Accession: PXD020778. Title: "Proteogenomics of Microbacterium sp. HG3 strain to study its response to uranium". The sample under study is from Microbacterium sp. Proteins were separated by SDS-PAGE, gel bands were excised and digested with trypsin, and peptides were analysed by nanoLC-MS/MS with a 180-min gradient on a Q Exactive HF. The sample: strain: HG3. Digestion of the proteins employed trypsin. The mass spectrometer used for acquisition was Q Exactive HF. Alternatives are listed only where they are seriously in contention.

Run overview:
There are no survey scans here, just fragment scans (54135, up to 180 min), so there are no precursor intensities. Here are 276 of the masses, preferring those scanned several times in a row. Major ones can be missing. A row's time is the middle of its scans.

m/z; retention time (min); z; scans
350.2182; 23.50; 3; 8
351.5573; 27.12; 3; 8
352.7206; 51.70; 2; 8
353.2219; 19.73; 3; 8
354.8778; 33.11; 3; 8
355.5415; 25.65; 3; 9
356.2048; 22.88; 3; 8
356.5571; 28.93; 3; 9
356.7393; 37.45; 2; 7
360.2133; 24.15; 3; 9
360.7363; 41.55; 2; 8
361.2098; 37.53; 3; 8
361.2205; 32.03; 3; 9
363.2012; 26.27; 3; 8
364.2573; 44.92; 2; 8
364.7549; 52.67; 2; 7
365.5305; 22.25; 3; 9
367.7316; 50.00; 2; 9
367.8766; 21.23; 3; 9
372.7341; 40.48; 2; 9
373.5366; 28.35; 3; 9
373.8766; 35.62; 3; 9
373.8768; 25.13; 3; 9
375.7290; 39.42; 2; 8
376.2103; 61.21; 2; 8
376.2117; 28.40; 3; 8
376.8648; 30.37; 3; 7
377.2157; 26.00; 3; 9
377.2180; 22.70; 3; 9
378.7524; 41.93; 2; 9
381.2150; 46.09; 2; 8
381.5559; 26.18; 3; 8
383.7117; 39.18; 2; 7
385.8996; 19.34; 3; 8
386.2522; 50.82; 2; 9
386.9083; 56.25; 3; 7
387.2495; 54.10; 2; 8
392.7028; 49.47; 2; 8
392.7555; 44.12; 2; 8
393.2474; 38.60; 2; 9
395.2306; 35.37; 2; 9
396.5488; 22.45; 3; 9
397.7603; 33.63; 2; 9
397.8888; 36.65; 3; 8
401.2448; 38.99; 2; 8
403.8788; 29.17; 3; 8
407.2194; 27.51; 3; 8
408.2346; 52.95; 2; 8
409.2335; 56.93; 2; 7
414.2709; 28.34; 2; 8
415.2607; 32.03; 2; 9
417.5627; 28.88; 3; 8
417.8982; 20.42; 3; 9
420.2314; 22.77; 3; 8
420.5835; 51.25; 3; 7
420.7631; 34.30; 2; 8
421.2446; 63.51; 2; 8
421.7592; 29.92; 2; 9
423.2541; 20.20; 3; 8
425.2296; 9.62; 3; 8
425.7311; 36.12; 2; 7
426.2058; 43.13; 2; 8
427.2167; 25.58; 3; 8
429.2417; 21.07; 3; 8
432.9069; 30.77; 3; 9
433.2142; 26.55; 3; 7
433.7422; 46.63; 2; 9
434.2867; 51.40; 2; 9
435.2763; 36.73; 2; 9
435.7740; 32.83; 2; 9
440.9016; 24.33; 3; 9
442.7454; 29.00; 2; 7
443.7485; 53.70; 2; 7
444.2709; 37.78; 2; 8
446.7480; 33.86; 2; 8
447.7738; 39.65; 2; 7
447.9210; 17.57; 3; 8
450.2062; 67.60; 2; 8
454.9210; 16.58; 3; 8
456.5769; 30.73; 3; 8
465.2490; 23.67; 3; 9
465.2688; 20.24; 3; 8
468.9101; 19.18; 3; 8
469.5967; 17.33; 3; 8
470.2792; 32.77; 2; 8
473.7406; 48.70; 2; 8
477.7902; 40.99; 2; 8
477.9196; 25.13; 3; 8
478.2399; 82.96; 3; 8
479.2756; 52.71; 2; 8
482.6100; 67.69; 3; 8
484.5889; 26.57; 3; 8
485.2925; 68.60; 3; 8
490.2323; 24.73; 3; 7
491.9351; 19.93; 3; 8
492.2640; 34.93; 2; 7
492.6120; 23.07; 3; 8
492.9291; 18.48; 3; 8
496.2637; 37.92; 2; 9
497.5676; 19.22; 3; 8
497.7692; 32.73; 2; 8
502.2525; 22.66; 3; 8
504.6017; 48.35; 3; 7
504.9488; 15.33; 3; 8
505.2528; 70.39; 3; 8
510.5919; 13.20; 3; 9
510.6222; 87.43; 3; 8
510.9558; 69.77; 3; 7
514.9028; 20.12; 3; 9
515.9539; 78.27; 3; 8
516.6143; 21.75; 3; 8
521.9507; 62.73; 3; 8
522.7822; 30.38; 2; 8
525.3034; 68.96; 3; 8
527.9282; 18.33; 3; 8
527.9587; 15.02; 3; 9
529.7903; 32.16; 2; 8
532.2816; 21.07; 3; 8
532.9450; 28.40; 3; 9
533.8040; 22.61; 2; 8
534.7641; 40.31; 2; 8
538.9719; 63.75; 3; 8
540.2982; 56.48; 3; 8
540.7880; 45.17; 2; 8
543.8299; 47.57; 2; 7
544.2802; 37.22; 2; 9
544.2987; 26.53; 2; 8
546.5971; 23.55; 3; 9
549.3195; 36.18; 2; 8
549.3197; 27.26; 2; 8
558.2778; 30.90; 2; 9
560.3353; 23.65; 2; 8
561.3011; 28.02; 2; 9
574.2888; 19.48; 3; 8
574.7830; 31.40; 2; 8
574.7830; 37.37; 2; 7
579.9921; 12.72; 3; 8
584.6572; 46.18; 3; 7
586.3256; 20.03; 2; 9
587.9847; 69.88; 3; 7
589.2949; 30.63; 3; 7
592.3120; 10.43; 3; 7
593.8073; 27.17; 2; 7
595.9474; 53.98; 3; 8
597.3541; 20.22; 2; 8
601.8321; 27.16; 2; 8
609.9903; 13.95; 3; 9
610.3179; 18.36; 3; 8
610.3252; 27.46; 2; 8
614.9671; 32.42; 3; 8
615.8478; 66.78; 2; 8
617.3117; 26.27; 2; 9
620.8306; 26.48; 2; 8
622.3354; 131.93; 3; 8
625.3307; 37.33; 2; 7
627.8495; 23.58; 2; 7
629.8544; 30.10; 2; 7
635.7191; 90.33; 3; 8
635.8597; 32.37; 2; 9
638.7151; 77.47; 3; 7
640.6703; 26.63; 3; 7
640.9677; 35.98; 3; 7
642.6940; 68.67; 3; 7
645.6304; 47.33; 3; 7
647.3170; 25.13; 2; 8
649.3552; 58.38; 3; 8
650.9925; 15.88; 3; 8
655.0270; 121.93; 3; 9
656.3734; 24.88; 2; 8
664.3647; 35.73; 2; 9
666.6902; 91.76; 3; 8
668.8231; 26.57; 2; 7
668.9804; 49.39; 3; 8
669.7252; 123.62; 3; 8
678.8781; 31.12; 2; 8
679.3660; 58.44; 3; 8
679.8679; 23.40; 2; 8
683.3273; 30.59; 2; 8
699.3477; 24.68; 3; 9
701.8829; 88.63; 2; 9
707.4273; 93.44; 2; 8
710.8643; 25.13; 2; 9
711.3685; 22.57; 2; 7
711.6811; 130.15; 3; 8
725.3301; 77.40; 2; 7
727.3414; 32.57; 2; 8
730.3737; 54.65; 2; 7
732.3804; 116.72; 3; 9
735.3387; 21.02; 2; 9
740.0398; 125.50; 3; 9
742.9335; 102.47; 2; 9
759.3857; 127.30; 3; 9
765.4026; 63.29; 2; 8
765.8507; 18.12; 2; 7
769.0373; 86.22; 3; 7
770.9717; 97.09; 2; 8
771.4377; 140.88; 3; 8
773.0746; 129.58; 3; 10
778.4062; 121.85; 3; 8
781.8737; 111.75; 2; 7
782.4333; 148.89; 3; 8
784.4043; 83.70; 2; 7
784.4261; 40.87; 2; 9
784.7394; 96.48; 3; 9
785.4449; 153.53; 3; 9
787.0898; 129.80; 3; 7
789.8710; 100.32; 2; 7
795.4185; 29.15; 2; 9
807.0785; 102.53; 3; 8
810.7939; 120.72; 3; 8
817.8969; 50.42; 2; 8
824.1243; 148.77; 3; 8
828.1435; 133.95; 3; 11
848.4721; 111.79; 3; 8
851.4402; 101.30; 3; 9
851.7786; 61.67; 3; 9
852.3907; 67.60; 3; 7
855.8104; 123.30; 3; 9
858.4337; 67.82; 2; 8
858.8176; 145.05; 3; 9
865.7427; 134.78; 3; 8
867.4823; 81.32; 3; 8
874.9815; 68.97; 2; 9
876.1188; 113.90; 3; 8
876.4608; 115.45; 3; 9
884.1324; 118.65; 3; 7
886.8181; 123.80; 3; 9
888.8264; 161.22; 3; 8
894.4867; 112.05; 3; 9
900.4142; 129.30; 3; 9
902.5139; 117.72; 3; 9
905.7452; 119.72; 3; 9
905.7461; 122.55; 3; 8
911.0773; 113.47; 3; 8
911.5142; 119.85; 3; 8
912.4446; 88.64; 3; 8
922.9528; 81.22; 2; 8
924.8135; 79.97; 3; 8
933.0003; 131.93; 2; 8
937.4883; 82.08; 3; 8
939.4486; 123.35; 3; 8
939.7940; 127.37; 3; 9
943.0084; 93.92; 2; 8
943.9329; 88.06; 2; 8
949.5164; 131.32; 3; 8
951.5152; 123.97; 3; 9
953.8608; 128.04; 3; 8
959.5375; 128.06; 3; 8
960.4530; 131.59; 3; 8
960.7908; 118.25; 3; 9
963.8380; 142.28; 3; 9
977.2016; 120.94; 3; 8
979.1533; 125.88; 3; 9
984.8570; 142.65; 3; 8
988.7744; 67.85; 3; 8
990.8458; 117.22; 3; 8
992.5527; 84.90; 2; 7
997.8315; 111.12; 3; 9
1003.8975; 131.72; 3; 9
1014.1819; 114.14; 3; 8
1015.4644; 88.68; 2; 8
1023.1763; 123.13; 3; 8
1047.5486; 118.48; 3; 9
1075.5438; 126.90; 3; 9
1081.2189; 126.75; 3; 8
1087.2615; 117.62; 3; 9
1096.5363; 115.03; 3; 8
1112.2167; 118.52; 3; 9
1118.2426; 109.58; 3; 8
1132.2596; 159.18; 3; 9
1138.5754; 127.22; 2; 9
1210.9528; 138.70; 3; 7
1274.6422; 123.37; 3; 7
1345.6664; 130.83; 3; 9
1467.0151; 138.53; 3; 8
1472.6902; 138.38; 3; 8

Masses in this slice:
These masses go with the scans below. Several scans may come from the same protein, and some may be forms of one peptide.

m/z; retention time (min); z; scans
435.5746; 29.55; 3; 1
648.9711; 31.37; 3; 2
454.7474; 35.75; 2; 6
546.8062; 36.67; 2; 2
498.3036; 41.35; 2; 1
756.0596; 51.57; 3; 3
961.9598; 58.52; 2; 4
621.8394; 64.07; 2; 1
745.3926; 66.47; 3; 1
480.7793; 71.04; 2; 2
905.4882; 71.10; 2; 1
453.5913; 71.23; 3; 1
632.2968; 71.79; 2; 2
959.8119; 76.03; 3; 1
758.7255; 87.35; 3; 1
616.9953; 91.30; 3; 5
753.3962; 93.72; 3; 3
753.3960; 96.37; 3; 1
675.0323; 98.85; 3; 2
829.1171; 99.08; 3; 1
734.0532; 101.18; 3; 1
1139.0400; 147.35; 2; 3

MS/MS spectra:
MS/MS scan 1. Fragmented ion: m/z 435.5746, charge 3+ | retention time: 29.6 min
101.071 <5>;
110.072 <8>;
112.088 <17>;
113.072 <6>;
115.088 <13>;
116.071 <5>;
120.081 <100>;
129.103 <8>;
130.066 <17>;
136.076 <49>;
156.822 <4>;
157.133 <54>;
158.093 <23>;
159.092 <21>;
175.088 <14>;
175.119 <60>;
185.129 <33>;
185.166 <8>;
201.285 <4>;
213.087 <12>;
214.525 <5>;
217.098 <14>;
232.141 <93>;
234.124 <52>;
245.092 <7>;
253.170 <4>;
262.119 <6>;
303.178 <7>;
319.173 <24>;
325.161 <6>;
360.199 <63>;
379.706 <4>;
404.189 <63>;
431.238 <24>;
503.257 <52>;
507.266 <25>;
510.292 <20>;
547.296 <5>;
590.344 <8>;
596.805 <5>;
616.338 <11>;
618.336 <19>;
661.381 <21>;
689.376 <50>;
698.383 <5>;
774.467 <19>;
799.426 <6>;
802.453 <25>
Peak identities: 112.088 immonium R-NH3 | 136.076 immonium Y | 158.093 y1-NH3 | 175.119 y1 | 232.141 y2 | 379.706 y8²⁺ | 404.189 y4 | 503.257 y5 | 547.296 b5 | 590.344 a6 | 616.338 y6 | 618.336 b6 | 661.381 a7 | 689.376 b7 | 774.467 a8 | 802.453 b8
First choice: YRVGAAALVGDGR
ID confidence: high, 99%
Other possibilities: none
Source protein: Cytidine deaminase (F6W70_15160, A0AAD3ZY65, Microbacterium maritypicum)
Probably co-isolated: LALRDETFGQR (3+), giving 185.129 b2 | 303.178 y2 | 360.199 y3 | 507.266 y4 | 698.383 b6 | 799.426 b7

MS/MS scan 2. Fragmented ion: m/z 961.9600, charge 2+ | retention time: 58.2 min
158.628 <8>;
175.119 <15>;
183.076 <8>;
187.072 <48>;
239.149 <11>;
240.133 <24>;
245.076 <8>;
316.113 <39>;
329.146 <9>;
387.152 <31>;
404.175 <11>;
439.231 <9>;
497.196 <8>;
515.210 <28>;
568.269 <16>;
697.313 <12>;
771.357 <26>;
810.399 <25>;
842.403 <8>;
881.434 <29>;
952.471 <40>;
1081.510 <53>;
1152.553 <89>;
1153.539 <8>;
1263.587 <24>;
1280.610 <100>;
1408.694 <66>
Peak identities: 175.119 y1 | 187.072 b2 | 245.076 internal DE | 316.113 b3 | 329.146 internal EAQ | 387.152 b4 | 439.231 y3 | 497.196 b5-H2O | 515.210 b5 | 568.269 y4 | 697.313 y5 | 771.357 b7 | 810.399 y6 | 842.403 b8 | 881.434 y7 | 952.471 y8 | 1081.510 y9 | 1152.553 y10 | 1263.587 y11-NH3 | 1280.610 y11 | 1408.694 y12
First choice: ADEAQKQAEAALEEYTR
ID confidence: high, 99%
Other possibilities: none
Source protein: F0F1 ATP synthase subunit B (NMQ05_10740, A0ACD4B1V9, Microbacterium maritypicum)

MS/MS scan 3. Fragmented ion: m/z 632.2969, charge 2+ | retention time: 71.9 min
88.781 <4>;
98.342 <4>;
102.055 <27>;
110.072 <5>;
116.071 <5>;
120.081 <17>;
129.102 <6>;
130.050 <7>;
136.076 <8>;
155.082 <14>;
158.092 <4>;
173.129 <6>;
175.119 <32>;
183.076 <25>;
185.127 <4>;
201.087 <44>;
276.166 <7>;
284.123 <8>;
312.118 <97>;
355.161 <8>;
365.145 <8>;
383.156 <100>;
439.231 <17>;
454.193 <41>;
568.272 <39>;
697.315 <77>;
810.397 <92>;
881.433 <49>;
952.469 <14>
Against scan 2, the neutral mass is about 659.33 Da lighter. The peaks in common include scan 2's y1, y3, y4, y5, y6, y7 and y8. Moved by the same mass: that scan's b8 to 183.076 (b2 here).
Peak identities: 102.055 immonium E | 136.076 immonium Y | 155.082 a2 | 158.092 y1-NH3 | 175.119 y1 | 183.076 b2 | 185.127 internal AL | 201.087 internal AE | 276.166 y2 | 284.123 a3 | 312.118 b3 | 355.161 a4 | 365.145 b4-H2O | 383.156 b4 | 439.231 y3 | 454.193 b5 | 568.272 y4 | 697.315 y5 | 810.397 y6 | 881.433 y7 | 952.469 y8
First choice: (pyro)-QAEAALEEYTR
ID confidence: high, 99%
Other possibilities: none
Source protein: F0F1 ATP synthase subunit B (NMQ05_10740, A0ACD4B1V9, Microbacterium maritypicum)

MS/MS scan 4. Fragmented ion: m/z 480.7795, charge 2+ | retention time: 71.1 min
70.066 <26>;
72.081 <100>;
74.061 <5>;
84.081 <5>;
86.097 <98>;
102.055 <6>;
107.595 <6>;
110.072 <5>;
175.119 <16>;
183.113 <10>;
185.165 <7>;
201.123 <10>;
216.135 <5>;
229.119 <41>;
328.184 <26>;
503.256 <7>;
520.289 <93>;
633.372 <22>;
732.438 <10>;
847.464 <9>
Peak identities: 70.066 immonium P | 72.081 immonium V | 74.061 immonium T | 86.097 immonium L/I | 175.119 y1 | 201.123 a2 | 229.119 b2 | 328.184 b3 | 503.256 y4-NH3 | 520.289 y4 | 633.372 y5 | 732.438 y6 | 847.464 y7
First choice: LDVLPFTR
ID confidence: high, 99%
Other possibilities: none
Source protein: MFS transporter (NMQ05_09060, A0ACD4BAT9, Microbacterium maritypicum)

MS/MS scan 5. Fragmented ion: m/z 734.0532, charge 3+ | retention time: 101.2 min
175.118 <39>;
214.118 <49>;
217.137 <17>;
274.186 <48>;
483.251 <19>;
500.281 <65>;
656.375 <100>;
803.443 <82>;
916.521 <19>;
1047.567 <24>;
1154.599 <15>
Peak identities: 175.118 y1 | 214.118 b3 | 274.186 y2 | 483.251 y4-NH3 | 500.281 y4 | 656.375 y6 | 803.443 y7 | 916.521 y8 | 1047.567 y9
First choice: AAAVEAAEAGVGGVMLFGVPEVR
ID confidence: fairly high, 90%
Other possibilities: none

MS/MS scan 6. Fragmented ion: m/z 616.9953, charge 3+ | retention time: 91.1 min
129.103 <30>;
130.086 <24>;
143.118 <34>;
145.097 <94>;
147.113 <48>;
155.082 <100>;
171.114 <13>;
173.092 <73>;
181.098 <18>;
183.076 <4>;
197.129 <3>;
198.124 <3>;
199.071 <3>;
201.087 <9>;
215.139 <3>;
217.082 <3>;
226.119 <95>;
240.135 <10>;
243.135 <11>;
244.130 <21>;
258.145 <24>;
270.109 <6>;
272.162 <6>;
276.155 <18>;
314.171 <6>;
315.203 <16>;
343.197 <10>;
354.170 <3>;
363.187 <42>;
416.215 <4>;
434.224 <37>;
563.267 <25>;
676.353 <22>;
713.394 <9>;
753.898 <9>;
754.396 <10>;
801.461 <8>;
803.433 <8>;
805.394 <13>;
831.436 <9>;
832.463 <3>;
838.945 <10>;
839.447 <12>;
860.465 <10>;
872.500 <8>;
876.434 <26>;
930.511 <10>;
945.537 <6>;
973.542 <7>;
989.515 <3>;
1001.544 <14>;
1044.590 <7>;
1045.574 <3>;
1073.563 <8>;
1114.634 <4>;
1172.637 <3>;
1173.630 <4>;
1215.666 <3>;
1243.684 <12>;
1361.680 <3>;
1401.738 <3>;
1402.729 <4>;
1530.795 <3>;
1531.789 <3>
Peak identities: 129.103 y1-H2O | 130.086 y1-NH3 | 143.118 internal AV-CO | 145.097 a2 | 147.113 y1 | 155.082 b2-H2O | 171.114 internal AV | 173.092 b2 | 183.076 internal AE-H2O | 199.071 internal SE-H2O | 201.087 internal AE | 215.139 internal EL-CO | 217.082 internal SE | 226.119 b3-H2O | 243.135 internal EL | 244.130 b3 | 258.145 y2-H2O | 272.162 internal TAV | 276.155 y2 | 314.171 internal VVD | 315.203 a4 | 343.197 b4 | 363.187 y3 | 416.215 y4-H2O | 434.224 y4 | 563.267 y5 | 676.353 y6 | 713.394 b7 | 753.898 y13²⁺ | 754.396 y13²⁺+i | 803.433 y14²⁺ | 805.394 y7 | 832.463 a8 | 838.945 y15²⁺ | 839.447 y15²⁺+i | 860.465 b8 | 876.434 y8 | 973.542 b9 | 989.515 y9 | 1044.590 b10 | 1173.630 b11
First choice: ATAVVDRFLAELEASEK
ID confidence: high, 99%
Other possibilities: none
Source protein: F0F1 ATP synthase subunit B (NMQ05_10740, A0ACD4B1V9, Microbacterium maritypicum)

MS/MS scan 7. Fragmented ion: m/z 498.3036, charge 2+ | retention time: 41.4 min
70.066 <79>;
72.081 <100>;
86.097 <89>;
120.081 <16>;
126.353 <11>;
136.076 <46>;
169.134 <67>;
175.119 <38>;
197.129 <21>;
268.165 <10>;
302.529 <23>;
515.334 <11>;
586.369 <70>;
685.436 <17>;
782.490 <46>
Peak identities: 70.066 immonium P | 72.081 immonium V | 86.097 immonium L/I | 169.134 internal VP-CO | 175.119 y1 | 197.129 internal VP | 268.165 internal PVA | 515.334 y5 | 586.369 y6 | 685.436 y7 | 782.490 y8
First choice: GGVPVAAIGVR
ID confidence: high, 99%
Other possibilities: none
Source protein: Cadmium-translocating P-type ATPase (cadA, A0AAD3ZXB2, Microbacterium maritypicum)

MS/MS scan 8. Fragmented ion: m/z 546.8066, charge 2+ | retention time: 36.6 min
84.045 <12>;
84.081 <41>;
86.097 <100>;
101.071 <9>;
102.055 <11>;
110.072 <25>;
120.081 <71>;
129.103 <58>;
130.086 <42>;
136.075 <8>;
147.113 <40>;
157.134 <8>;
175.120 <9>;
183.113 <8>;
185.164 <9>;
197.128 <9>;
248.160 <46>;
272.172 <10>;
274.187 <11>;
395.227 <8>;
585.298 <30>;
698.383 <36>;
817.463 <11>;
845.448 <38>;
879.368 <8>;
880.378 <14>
Peak identities: 84.045 immonium E-H2O | 84.081 immonium K-NH3 | 86.097 immonium L/I | 102.055 immonium E | 120.081 immonium F | 129.103 y1-H2O | 130.086 y1-NH3 | 147.113 y1 | 248.160 y2 | 395.227 y3 | 585.298 b5 | 698.383 b6 | 845.448 b7
First choice: REGLEIFTK
ID confidence: high, 99%
Other possibilities: none
Source protein: Aldo/keto reductase family protein (NMQ05_16150, A0ACD4B5G6, Microbacterium maritypicum)

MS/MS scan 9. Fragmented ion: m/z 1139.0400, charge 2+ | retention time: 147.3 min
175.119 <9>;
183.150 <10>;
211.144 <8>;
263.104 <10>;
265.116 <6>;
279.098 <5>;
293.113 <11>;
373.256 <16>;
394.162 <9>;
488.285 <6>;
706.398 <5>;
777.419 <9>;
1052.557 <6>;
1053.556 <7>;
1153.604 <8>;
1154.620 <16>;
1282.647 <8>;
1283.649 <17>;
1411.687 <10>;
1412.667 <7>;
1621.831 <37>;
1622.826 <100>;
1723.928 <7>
Peak identities: 175.119 y1 | 263.104 b2 | 373.256 y3 | 394.162 internal YET | 488.285 y4 | 706.398 y6 | 1052.557 y9 | 1053.556 y9+i | 1153.604 y10 | 1282.647 y11 | 1411.687 y12 | 1621.831 y14
First choice: FDYETPLEETFQAFADVVR
ID confidence: high, 99%
Other possibilities: none
Source protein: Aldo/keto reductase family protein (NMQ05_16150, A0ACD4B5G6, Microbacterium maritypicum)

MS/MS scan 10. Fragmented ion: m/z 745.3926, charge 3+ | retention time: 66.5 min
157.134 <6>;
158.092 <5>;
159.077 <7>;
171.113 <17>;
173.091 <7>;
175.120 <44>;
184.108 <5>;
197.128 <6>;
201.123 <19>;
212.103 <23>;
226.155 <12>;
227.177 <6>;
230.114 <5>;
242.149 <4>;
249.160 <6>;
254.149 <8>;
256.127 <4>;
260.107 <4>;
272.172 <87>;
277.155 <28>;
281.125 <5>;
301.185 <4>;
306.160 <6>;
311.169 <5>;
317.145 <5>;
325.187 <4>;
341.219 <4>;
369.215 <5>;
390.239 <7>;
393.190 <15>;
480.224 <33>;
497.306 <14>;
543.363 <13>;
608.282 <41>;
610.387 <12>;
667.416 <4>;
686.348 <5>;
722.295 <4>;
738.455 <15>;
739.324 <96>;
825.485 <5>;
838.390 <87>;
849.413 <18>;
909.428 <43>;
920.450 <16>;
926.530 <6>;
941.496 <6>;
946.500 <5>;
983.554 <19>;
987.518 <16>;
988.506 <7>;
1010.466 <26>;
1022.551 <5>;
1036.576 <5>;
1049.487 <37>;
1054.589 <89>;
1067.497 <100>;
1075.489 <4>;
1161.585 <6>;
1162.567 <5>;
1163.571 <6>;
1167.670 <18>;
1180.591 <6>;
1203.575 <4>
Peak identities: 158.092 y1-NH3 | 159.077 internal TG | 171.113 internal GI | 173.091 internal TA | 175.120 y1 | 212.103 internal TGA-H2O | 226.155 b2 | 227.177 internal II | 230.114 internal TGA | 242.149 internal IGA | 249.160 b5²⁺ | 256.127 internal PTG | 260.107 internal MQ | 306.160 y2 | 317.145 internal GAST | 341.219 internal GIIG | 369.215 internal PTGI | 393.190 y3 | 480.224 y4 | 497.306 b5 | 608.282 y5 | 610.387 b6 | 667.416 b7 | 722.295 y6-NH3 | 738.455 b8 | 739.324 y6 | 825.485 b9 | 838.390 y7 | 909.428 y8 | 926.530 b10 | 983.554 b11 | 1010.466 y9 | 1036.576 b12-H2O | 1049.487 y10-H2O | 1054.589 b12 | 1067.497 y10 | 1162.567 y11-H2O | 1163.571 y11-NH3 | 1167.670 b13 | 1180.591 y11
First choice: KPTGIIGASTGAIGTAVMQSSMR
ID confidence: high, 99%
Other possibilities: none

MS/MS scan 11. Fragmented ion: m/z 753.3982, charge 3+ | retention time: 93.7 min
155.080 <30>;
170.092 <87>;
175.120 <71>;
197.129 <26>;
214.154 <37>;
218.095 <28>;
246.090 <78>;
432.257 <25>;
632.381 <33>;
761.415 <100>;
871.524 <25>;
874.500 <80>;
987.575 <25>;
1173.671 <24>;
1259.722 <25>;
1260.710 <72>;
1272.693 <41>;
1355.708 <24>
Peak identities: 155.080 internal PG | 175.120 y1 | 214.154 a2 | 432.257 y4 | 632.381 y6 | 761.415 y7 | 874.500 y8 | 987.575 y9 | 1272.693 y12
First choice: QLLFEHAM(ox)PGMLLETVSGIR
ID confidence: medium, 80%
Other possibilities: QLLFEHAMPGM(ox)LLETVSGIR - very low, 5%
Positional isomers that this scan does not fully resolve.
Source protein: Cytidine deaminase (F6W70_15160, A0AAD3ZY65, Microbacterium maritypicum)

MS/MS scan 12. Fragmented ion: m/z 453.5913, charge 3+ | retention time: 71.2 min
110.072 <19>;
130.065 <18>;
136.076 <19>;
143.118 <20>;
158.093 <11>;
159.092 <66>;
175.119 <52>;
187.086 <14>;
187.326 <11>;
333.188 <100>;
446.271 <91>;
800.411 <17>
Peak identities: 110.072 immonium H | 136.076 immonium Y | 158.093 y1-NH3 | 159.092 immonium W | 175.119 y1 | 333.188 y3 | 446.271 y4 | 800.411 b6
First choice: YLHSLWLLSAR
ID confidence: fairly high, 90%
Other possibilities: none
Source protein: Transport permease protein (F6W70_05845, A0A4Y4B4N5, Microbacterium maritypicum)

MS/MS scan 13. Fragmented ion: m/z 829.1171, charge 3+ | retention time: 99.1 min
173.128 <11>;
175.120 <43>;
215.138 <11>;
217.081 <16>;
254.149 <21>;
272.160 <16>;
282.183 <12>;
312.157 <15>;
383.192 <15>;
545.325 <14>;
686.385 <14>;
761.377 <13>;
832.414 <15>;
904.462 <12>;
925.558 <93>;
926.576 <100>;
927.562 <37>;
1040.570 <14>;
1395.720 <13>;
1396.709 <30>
Peak identities: 175.120 y1 | 215.138 internal LT | 217.081 b2 | 282.183 internal PAL | 312.157 b3-H2O | 545.325 y4 | 686.385 b6 | 925.558 y8 | 1040.570 b10 | 1395.720 b13
First choice: TDLTVRPSLGPEEYPALVAIWR picked at isotope +2
ID confidence: fairly high, 90%
Other possibilities: none

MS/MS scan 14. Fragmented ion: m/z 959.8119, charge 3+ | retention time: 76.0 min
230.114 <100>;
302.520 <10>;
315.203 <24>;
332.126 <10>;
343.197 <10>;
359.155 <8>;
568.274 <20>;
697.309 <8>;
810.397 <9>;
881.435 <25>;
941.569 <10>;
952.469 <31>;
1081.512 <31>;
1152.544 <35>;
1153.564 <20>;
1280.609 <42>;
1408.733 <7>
Compared with scan 2, this peptide measures about 954.51 Da heavier. Recurring here: scan 2's y4, y5, y6, y7, y8, y9, y10 and y11.
Peak identities: 230.114 b3 | 315.203 a4 | 343.197 b4 | 568.274 y4 | 697.309 y5 | 810.397 y6 | 881.435 y7 | 952.469 y8 | 1081.512 y9 | 1152.544 y10 | 1280.609 y11
First choice: SAAIEGNIAKADEAQKQAEAALEEYTR
ID confidence: fairly high, 90%
Other possibilities: none
Source protein: F0F1 ATP synthase subunit B (NMQ05_10740, A0ACD4B1V9, Microbacterium maritypicum)

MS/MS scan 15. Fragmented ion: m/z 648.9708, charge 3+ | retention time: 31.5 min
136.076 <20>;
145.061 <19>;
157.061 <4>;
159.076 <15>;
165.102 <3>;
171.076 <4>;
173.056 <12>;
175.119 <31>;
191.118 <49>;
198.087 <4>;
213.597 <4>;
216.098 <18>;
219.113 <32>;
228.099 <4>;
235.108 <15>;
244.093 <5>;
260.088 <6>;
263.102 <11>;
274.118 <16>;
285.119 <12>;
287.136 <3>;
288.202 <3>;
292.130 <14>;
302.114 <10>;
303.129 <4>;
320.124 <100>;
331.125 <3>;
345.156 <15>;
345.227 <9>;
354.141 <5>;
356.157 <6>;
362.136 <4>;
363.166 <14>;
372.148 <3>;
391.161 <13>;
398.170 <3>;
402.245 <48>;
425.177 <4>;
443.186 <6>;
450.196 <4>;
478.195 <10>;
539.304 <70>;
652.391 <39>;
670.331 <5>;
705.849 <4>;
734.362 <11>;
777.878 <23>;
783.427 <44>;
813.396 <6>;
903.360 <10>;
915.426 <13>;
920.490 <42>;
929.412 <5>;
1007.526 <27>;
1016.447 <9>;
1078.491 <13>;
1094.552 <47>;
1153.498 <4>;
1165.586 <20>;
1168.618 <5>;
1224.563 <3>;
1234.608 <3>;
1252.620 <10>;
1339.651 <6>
Peak identities: 145.061 a2 | 159.076 internal AS | 173.056 b2 | 175.119 y1 | 191.118 internal FA-CO | 198.087 internal ASG-H2O | 216.098 internal ASG | 219.113 internal FA | 235.108 internal DF-CO | 263.102 internal DF | 287.136 internal ASGA | 288.202 y2 | 292.130 a3 | 302.114 b3-H2O | 303.129 internal SGAS | 320.124 b3 | 345.227 y3 | 363.166 a4 | 391.161 b4 | 402.245 y4 | 450.196 a5 | 478.195 b5 | 539.304 y5 | 652.391 y6 | 670.331 y13²⁺ | 705.849 y14²⁺ | 734.362 y15²⁺ | 777.878 y16²⁺ | 783.427 y7 | 813.396 y17²⁺ | 920.490 y8 | 1007.526 y9 | 1094.552 y10 | 1165.586 y11 | 1234.608 y12-H2O | 1252.620 y12 | 1339.651 y13
First choice: GDFASGASSASSHMIHGGIR
ID confidence: high, 99%
Other possibilities: none

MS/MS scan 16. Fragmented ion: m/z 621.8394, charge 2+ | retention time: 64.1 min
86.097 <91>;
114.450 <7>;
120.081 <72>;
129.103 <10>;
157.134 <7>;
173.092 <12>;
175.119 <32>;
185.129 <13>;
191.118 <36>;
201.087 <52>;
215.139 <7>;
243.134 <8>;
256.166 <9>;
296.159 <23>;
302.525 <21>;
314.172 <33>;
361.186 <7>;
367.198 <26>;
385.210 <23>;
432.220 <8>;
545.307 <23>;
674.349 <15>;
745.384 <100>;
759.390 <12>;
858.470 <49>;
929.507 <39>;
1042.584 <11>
Peak identities: 86.097 immonium L/I | 157.134 internal AL-CO | 173.092 a2 | 175.119 y1 | 185.129 internal AL | 201.087 b2 | 215.139 internal EI-CO | 243.134 internal EI | 256.166 internal ALA | 296.159 b3-H2O | 314.172 b3 | 361.186 y3 | 367.198 b4-H2O | 385.210 b4 | 432.220 y4 | 545.307 y5 | 674.349 y6 | 745.384 y7 | 858.470 y8 | 929.507 y9 | 1042.584 y10
First choice: EALAIAEIAGER
ID confidence: high, 99%
Other possibilities: none
Source protein: tRNA-specific 2-thiouridylase MnmA (mnmA, A0AAJ5SE68, Microbacterium maritypicum)

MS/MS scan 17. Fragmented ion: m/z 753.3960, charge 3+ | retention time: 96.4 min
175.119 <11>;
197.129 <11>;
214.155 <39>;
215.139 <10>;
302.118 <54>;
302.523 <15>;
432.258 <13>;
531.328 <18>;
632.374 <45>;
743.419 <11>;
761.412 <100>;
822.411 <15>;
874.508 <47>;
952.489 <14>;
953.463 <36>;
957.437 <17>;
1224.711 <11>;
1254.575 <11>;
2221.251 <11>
Peak identities: 175.119 y1 | 214.155 a2 | 302.118 internal PGM(ox) | 432.258 y4 | 531.328 y5 | 632.374 y6 | 743.419 y7-H2O | 761.412 y7 | 822.411 b7-NH3 | 874.508 y8 | 952.489 y17²⁺ | 953.463 b8-NH3 | 1254.575 b11-NH3
First choice: QLLFEHAMPGM(ox)LLETVSGIR
ID confidence: medium, 65%
Other possibilities: QLLFEHAM(ox)PGMLLETVSGIR - very low, 25%
Positional isomers that this scan does not fully resolve.
Source protein: Cytidine deaminase (F6W70_15160, A0AAD3ZY65, Microbacterium maritypicum)

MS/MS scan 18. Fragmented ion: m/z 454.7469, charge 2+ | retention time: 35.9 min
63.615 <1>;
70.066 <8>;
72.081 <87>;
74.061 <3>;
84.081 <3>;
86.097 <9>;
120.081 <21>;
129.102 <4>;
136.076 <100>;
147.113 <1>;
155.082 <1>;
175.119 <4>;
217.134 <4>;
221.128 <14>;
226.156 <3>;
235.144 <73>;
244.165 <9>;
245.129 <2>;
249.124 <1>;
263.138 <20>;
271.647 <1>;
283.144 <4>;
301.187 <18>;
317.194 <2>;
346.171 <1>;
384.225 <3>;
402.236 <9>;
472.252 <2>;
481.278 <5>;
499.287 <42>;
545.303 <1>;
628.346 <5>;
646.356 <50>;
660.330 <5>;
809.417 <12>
Peak identities: 70.066 immonium P | 72.081 immonium V | 74.061 immonium T | 84.081 immonium K-NH3 | 120.081 immonium F | 129.102 y1-H2O | 136.076 immonium Y | 147.113 y1 | 155.082 internal GP | 226.156 y2-H2O | 235.144 a2 | 244.165 y2 | 245.129 b2-H2O | 263.138 b2 | 301.187 y3 | 384.225 y4-H2O | 402.236 y4 | 481.278 y5-H2O | 499.287 y5 | 628.346 y6-H2O | 646.356 y6 | 809.417 y7
First choice: VYFPTGPK
ID confidence: high, 99%
Other possibilities: none
Source protein: Aldo/keto reductase family protein (NMQ05_16150, A0ACD4B5G6, Microbacterium maritypicum)

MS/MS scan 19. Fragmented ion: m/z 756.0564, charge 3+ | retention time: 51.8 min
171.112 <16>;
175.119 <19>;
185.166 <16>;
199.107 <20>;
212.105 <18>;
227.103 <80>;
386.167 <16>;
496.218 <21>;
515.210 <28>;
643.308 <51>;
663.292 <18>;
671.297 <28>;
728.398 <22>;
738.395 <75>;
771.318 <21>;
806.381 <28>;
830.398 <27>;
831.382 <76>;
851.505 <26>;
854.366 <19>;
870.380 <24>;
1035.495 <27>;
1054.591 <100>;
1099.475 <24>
Compared with scan 10, this peptide measures about 31.99 Da heavier. The peaks in common include that scan's b12 and y1. Moved by the same mass: that scan's y6 to 771.318, y7 to 870.380, y10 to 1099.475.
Peak identities: 175.119 y1 | 496.218 y4 | 771.318 y6 | 806.381 y7-CH4SO | 870.380 y7 | 1035.495 y10-CH4SO | 1054.591 b12 | 1099.475 y10
First choice: KPTGIIGASTGAIGTAVM(ox)QSSM(ox)R
ID confidence: fairly high, 90%
Other possibilities: none

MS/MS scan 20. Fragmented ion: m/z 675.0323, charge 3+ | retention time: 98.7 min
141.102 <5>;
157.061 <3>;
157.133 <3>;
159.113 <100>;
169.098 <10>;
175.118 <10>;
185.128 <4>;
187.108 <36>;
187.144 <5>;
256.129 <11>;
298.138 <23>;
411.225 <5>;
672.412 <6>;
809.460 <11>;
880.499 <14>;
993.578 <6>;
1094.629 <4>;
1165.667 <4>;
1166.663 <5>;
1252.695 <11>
Peak identities: 157.133 internal IA-CO | 159.113 a2 | 169.098 b2-H2O | 175.118 y1 | 185.128 internal IA | 187.108 b2 | 256.129 b3-H2O | 298.138 internal PAE | 411.225 internal PAEL | 809.460 y7 | 880.499 y8 | 993.578 y9 | 1094.629 y10 | 1165.667 y11 | 1166.663 y11+i | 1252.695 y12
First choice: SVSSPAELSATIAHAAELLR
ID confidence: fairly high, 90%
Other possibilities: none

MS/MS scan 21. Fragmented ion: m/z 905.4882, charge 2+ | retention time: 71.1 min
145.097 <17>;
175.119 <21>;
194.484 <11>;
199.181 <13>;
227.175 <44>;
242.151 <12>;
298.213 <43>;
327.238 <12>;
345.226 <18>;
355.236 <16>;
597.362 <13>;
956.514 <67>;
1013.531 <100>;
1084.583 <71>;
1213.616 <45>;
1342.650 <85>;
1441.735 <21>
Peak identities: 175.119 y1 | 199.181 a2 | 227.175 b2 | 242.151 internal AAV | 298.213 b3 | 345.226 y3 | 355.236 internal LAAV | 597.362 b6 | 956.514 y9 | 1013.531 y10 | 1084.583 y11 | 1213.616 y12 | 1342.650 y13 | 1441.735 y14
First choice: LLAAVEEAGPISQADLGR
ID confidence: high, 99%
Other possibilities: none

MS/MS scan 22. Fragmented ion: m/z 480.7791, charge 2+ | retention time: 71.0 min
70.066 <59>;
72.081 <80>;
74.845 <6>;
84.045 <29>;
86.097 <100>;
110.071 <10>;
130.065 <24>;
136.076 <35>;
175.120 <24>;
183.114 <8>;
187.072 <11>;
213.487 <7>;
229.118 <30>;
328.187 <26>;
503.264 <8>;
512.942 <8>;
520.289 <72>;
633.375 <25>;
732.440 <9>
The same precursor as scan 4 and at about the same time. Recurring here: scan 4's b2, b3, y1, y4, y5 and y6.
Peak identities: 70.066 immonium P | 72.081 immonium V | 86.097 immonium L/I | 175.120 y1 | 229.118 b2 | 328.187 b3 | 503.264 y4-NH3 | 520.289 y4 | 633.375 y5 | 732.440 y6
First choice: LDVLPFTR
ID confidence: high, 99%
Other possibilities: none
Source protein: MFS transporter (NMQ05_09060, A0ACD4BAT9, Microbacterium maritypicum)

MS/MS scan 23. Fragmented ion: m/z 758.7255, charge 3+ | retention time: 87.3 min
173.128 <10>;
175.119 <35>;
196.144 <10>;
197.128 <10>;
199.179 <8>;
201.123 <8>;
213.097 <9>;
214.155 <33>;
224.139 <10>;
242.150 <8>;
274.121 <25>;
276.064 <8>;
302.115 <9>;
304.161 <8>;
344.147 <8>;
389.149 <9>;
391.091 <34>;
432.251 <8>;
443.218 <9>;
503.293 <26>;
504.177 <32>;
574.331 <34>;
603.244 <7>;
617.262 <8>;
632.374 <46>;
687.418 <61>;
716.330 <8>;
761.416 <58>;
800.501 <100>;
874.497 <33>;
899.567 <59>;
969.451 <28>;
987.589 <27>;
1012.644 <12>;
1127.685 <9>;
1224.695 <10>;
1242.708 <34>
Peak identities: 175.119 y1 | 214.155 a2 | 224.139 b2-H2O | 242.150 b2 | 302.115 internal M(ox)PG | 432.251 y4 | 632.374 y6 | 761.416 y7 | 874.497 y8 | 969.451 b8-NH3 | 987.589 y9 | 1224.695 y12-CH4SO
First choice: QLLFEHAM(ox)PGM(ox)LLETVSGIR
ID confidence: fairly high, 90%
Other possibilities: none
Source protein: Cytidine deaminase (F6W70_15160, A0AAD3ZY65, Microbacterium maritypicum)
Probably co-isolated: LC(cam)DDLVIIAGGTIR (2+), giving 274.121 b2 | 389.149 b3 | 503.293 y5 | 504.177 b4 | 574.331 y6 | 617.262 b5 | 687.418 y7 | 716.330 b6 | 800.501 y8 | 899.567 y9 | 1127.685 y11 | 1242.708 y12

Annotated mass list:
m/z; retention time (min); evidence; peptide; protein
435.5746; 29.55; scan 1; YRVGAAALVGDGR; Cytidine deaminase (A0AAD3ZY65)
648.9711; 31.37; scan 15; GDFASGASSASSHMIHGGIR; -
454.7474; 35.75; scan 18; VYFPTGPK; Aldo/keto reductase family protein (A0ACD4B5G6)
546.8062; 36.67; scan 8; REGLEIFTK; Aldo/keto reductase family protein (A0ACD4B5G6)
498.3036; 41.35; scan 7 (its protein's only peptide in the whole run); GGVPVAAIGVR; cadA (rests on one peptide)
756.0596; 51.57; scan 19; KPTGIIGASTGAIGTAVM(ox)QSSM(ox)R; -
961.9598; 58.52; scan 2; ADEAQKQAEAALEEYTR; F0F1 ATP synthase subunit B (A0ACD4B1V9)
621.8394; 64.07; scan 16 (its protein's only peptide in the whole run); EALAIAEIAGER; mnmA (rests on one peptide)
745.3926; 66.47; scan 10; KPTGIIGASTGAIGTAVMQSSMR; -
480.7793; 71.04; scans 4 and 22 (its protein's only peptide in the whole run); LDVLPFTR; MFS transporter (A0ACD4BAT9) (rests on one peptide)
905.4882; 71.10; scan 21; LLAAVEEAGPISQADLGR; -
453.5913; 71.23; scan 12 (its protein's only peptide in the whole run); YLHSLWLLSAR; Transport permease protein (A0A4Y4B4N5) (rests on one peptide)
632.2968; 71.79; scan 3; (pyro)-QAEAALEEYTR; F0F1 ATP synthase subunit B (A0ACD4B1V9)
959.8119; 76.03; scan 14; SAAIEGNIAKADEAQKQAEAALEEYTR; F0F1 ATP synthase subunit B (A0ACD4B1V9)
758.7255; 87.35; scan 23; QLLFEHAM(ox)PGM(ox)LLETVSGIR; Cytidine deaminase (A0AAD3ZY65)
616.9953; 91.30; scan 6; ATAVVDRFLAELEASEK; F0F1 ATP synthase subunit B (A0ACD4B1V9)
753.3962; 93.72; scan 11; QLLFEHAM(ox)PGMLLETVSGIR (site uncertain); Cytidine deaminase (A0AAD3ZY65)
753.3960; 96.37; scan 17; QLLFEHAMPGM(ox)LLETVSGIR (site uncertain); Cytidine deaminase (A0AAD3ZY65)
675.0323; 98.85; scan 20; SVSSPAELSATIAHAAELLR; -
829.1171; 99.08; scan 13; TDLTVRPSLGPEEYPALVAIWR picked at isotope +2; -
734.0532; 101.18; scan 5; AAAVEAAEAGVGGVMLFGVPEVR; -
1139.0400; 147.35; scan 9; FDYETPLEETFQAFADVVR; Aldo/keto reductase family protein (A0ACD4B5G6)

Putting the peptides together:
- Scans 1, 11, 17 and 23: 2 peptides of Cytidine deaminase (F6W70_15160, A0AAD3ZY65, Microbacterium maritypicum). These scans cover residues 29-41 and 96-115 of its 134 residues.
- Scans 2, 3, 6 and 14: 4 peptides of F0F1 ATP synthase subunit B (NMQ05_10740, A0ACD4B1V9, Microbacterium maritypicum). These scans cover residues 56-82 and 165-181 of its 184 residues.
- Scans 8, 9 and 18: 3 peptides of Aldo/keto reductase family protein (NMQ05_16150, A0ACD4B5G6, Microbacterium maritypicum). These scans cover residues 73-89 and 125-143 of its 337 residues.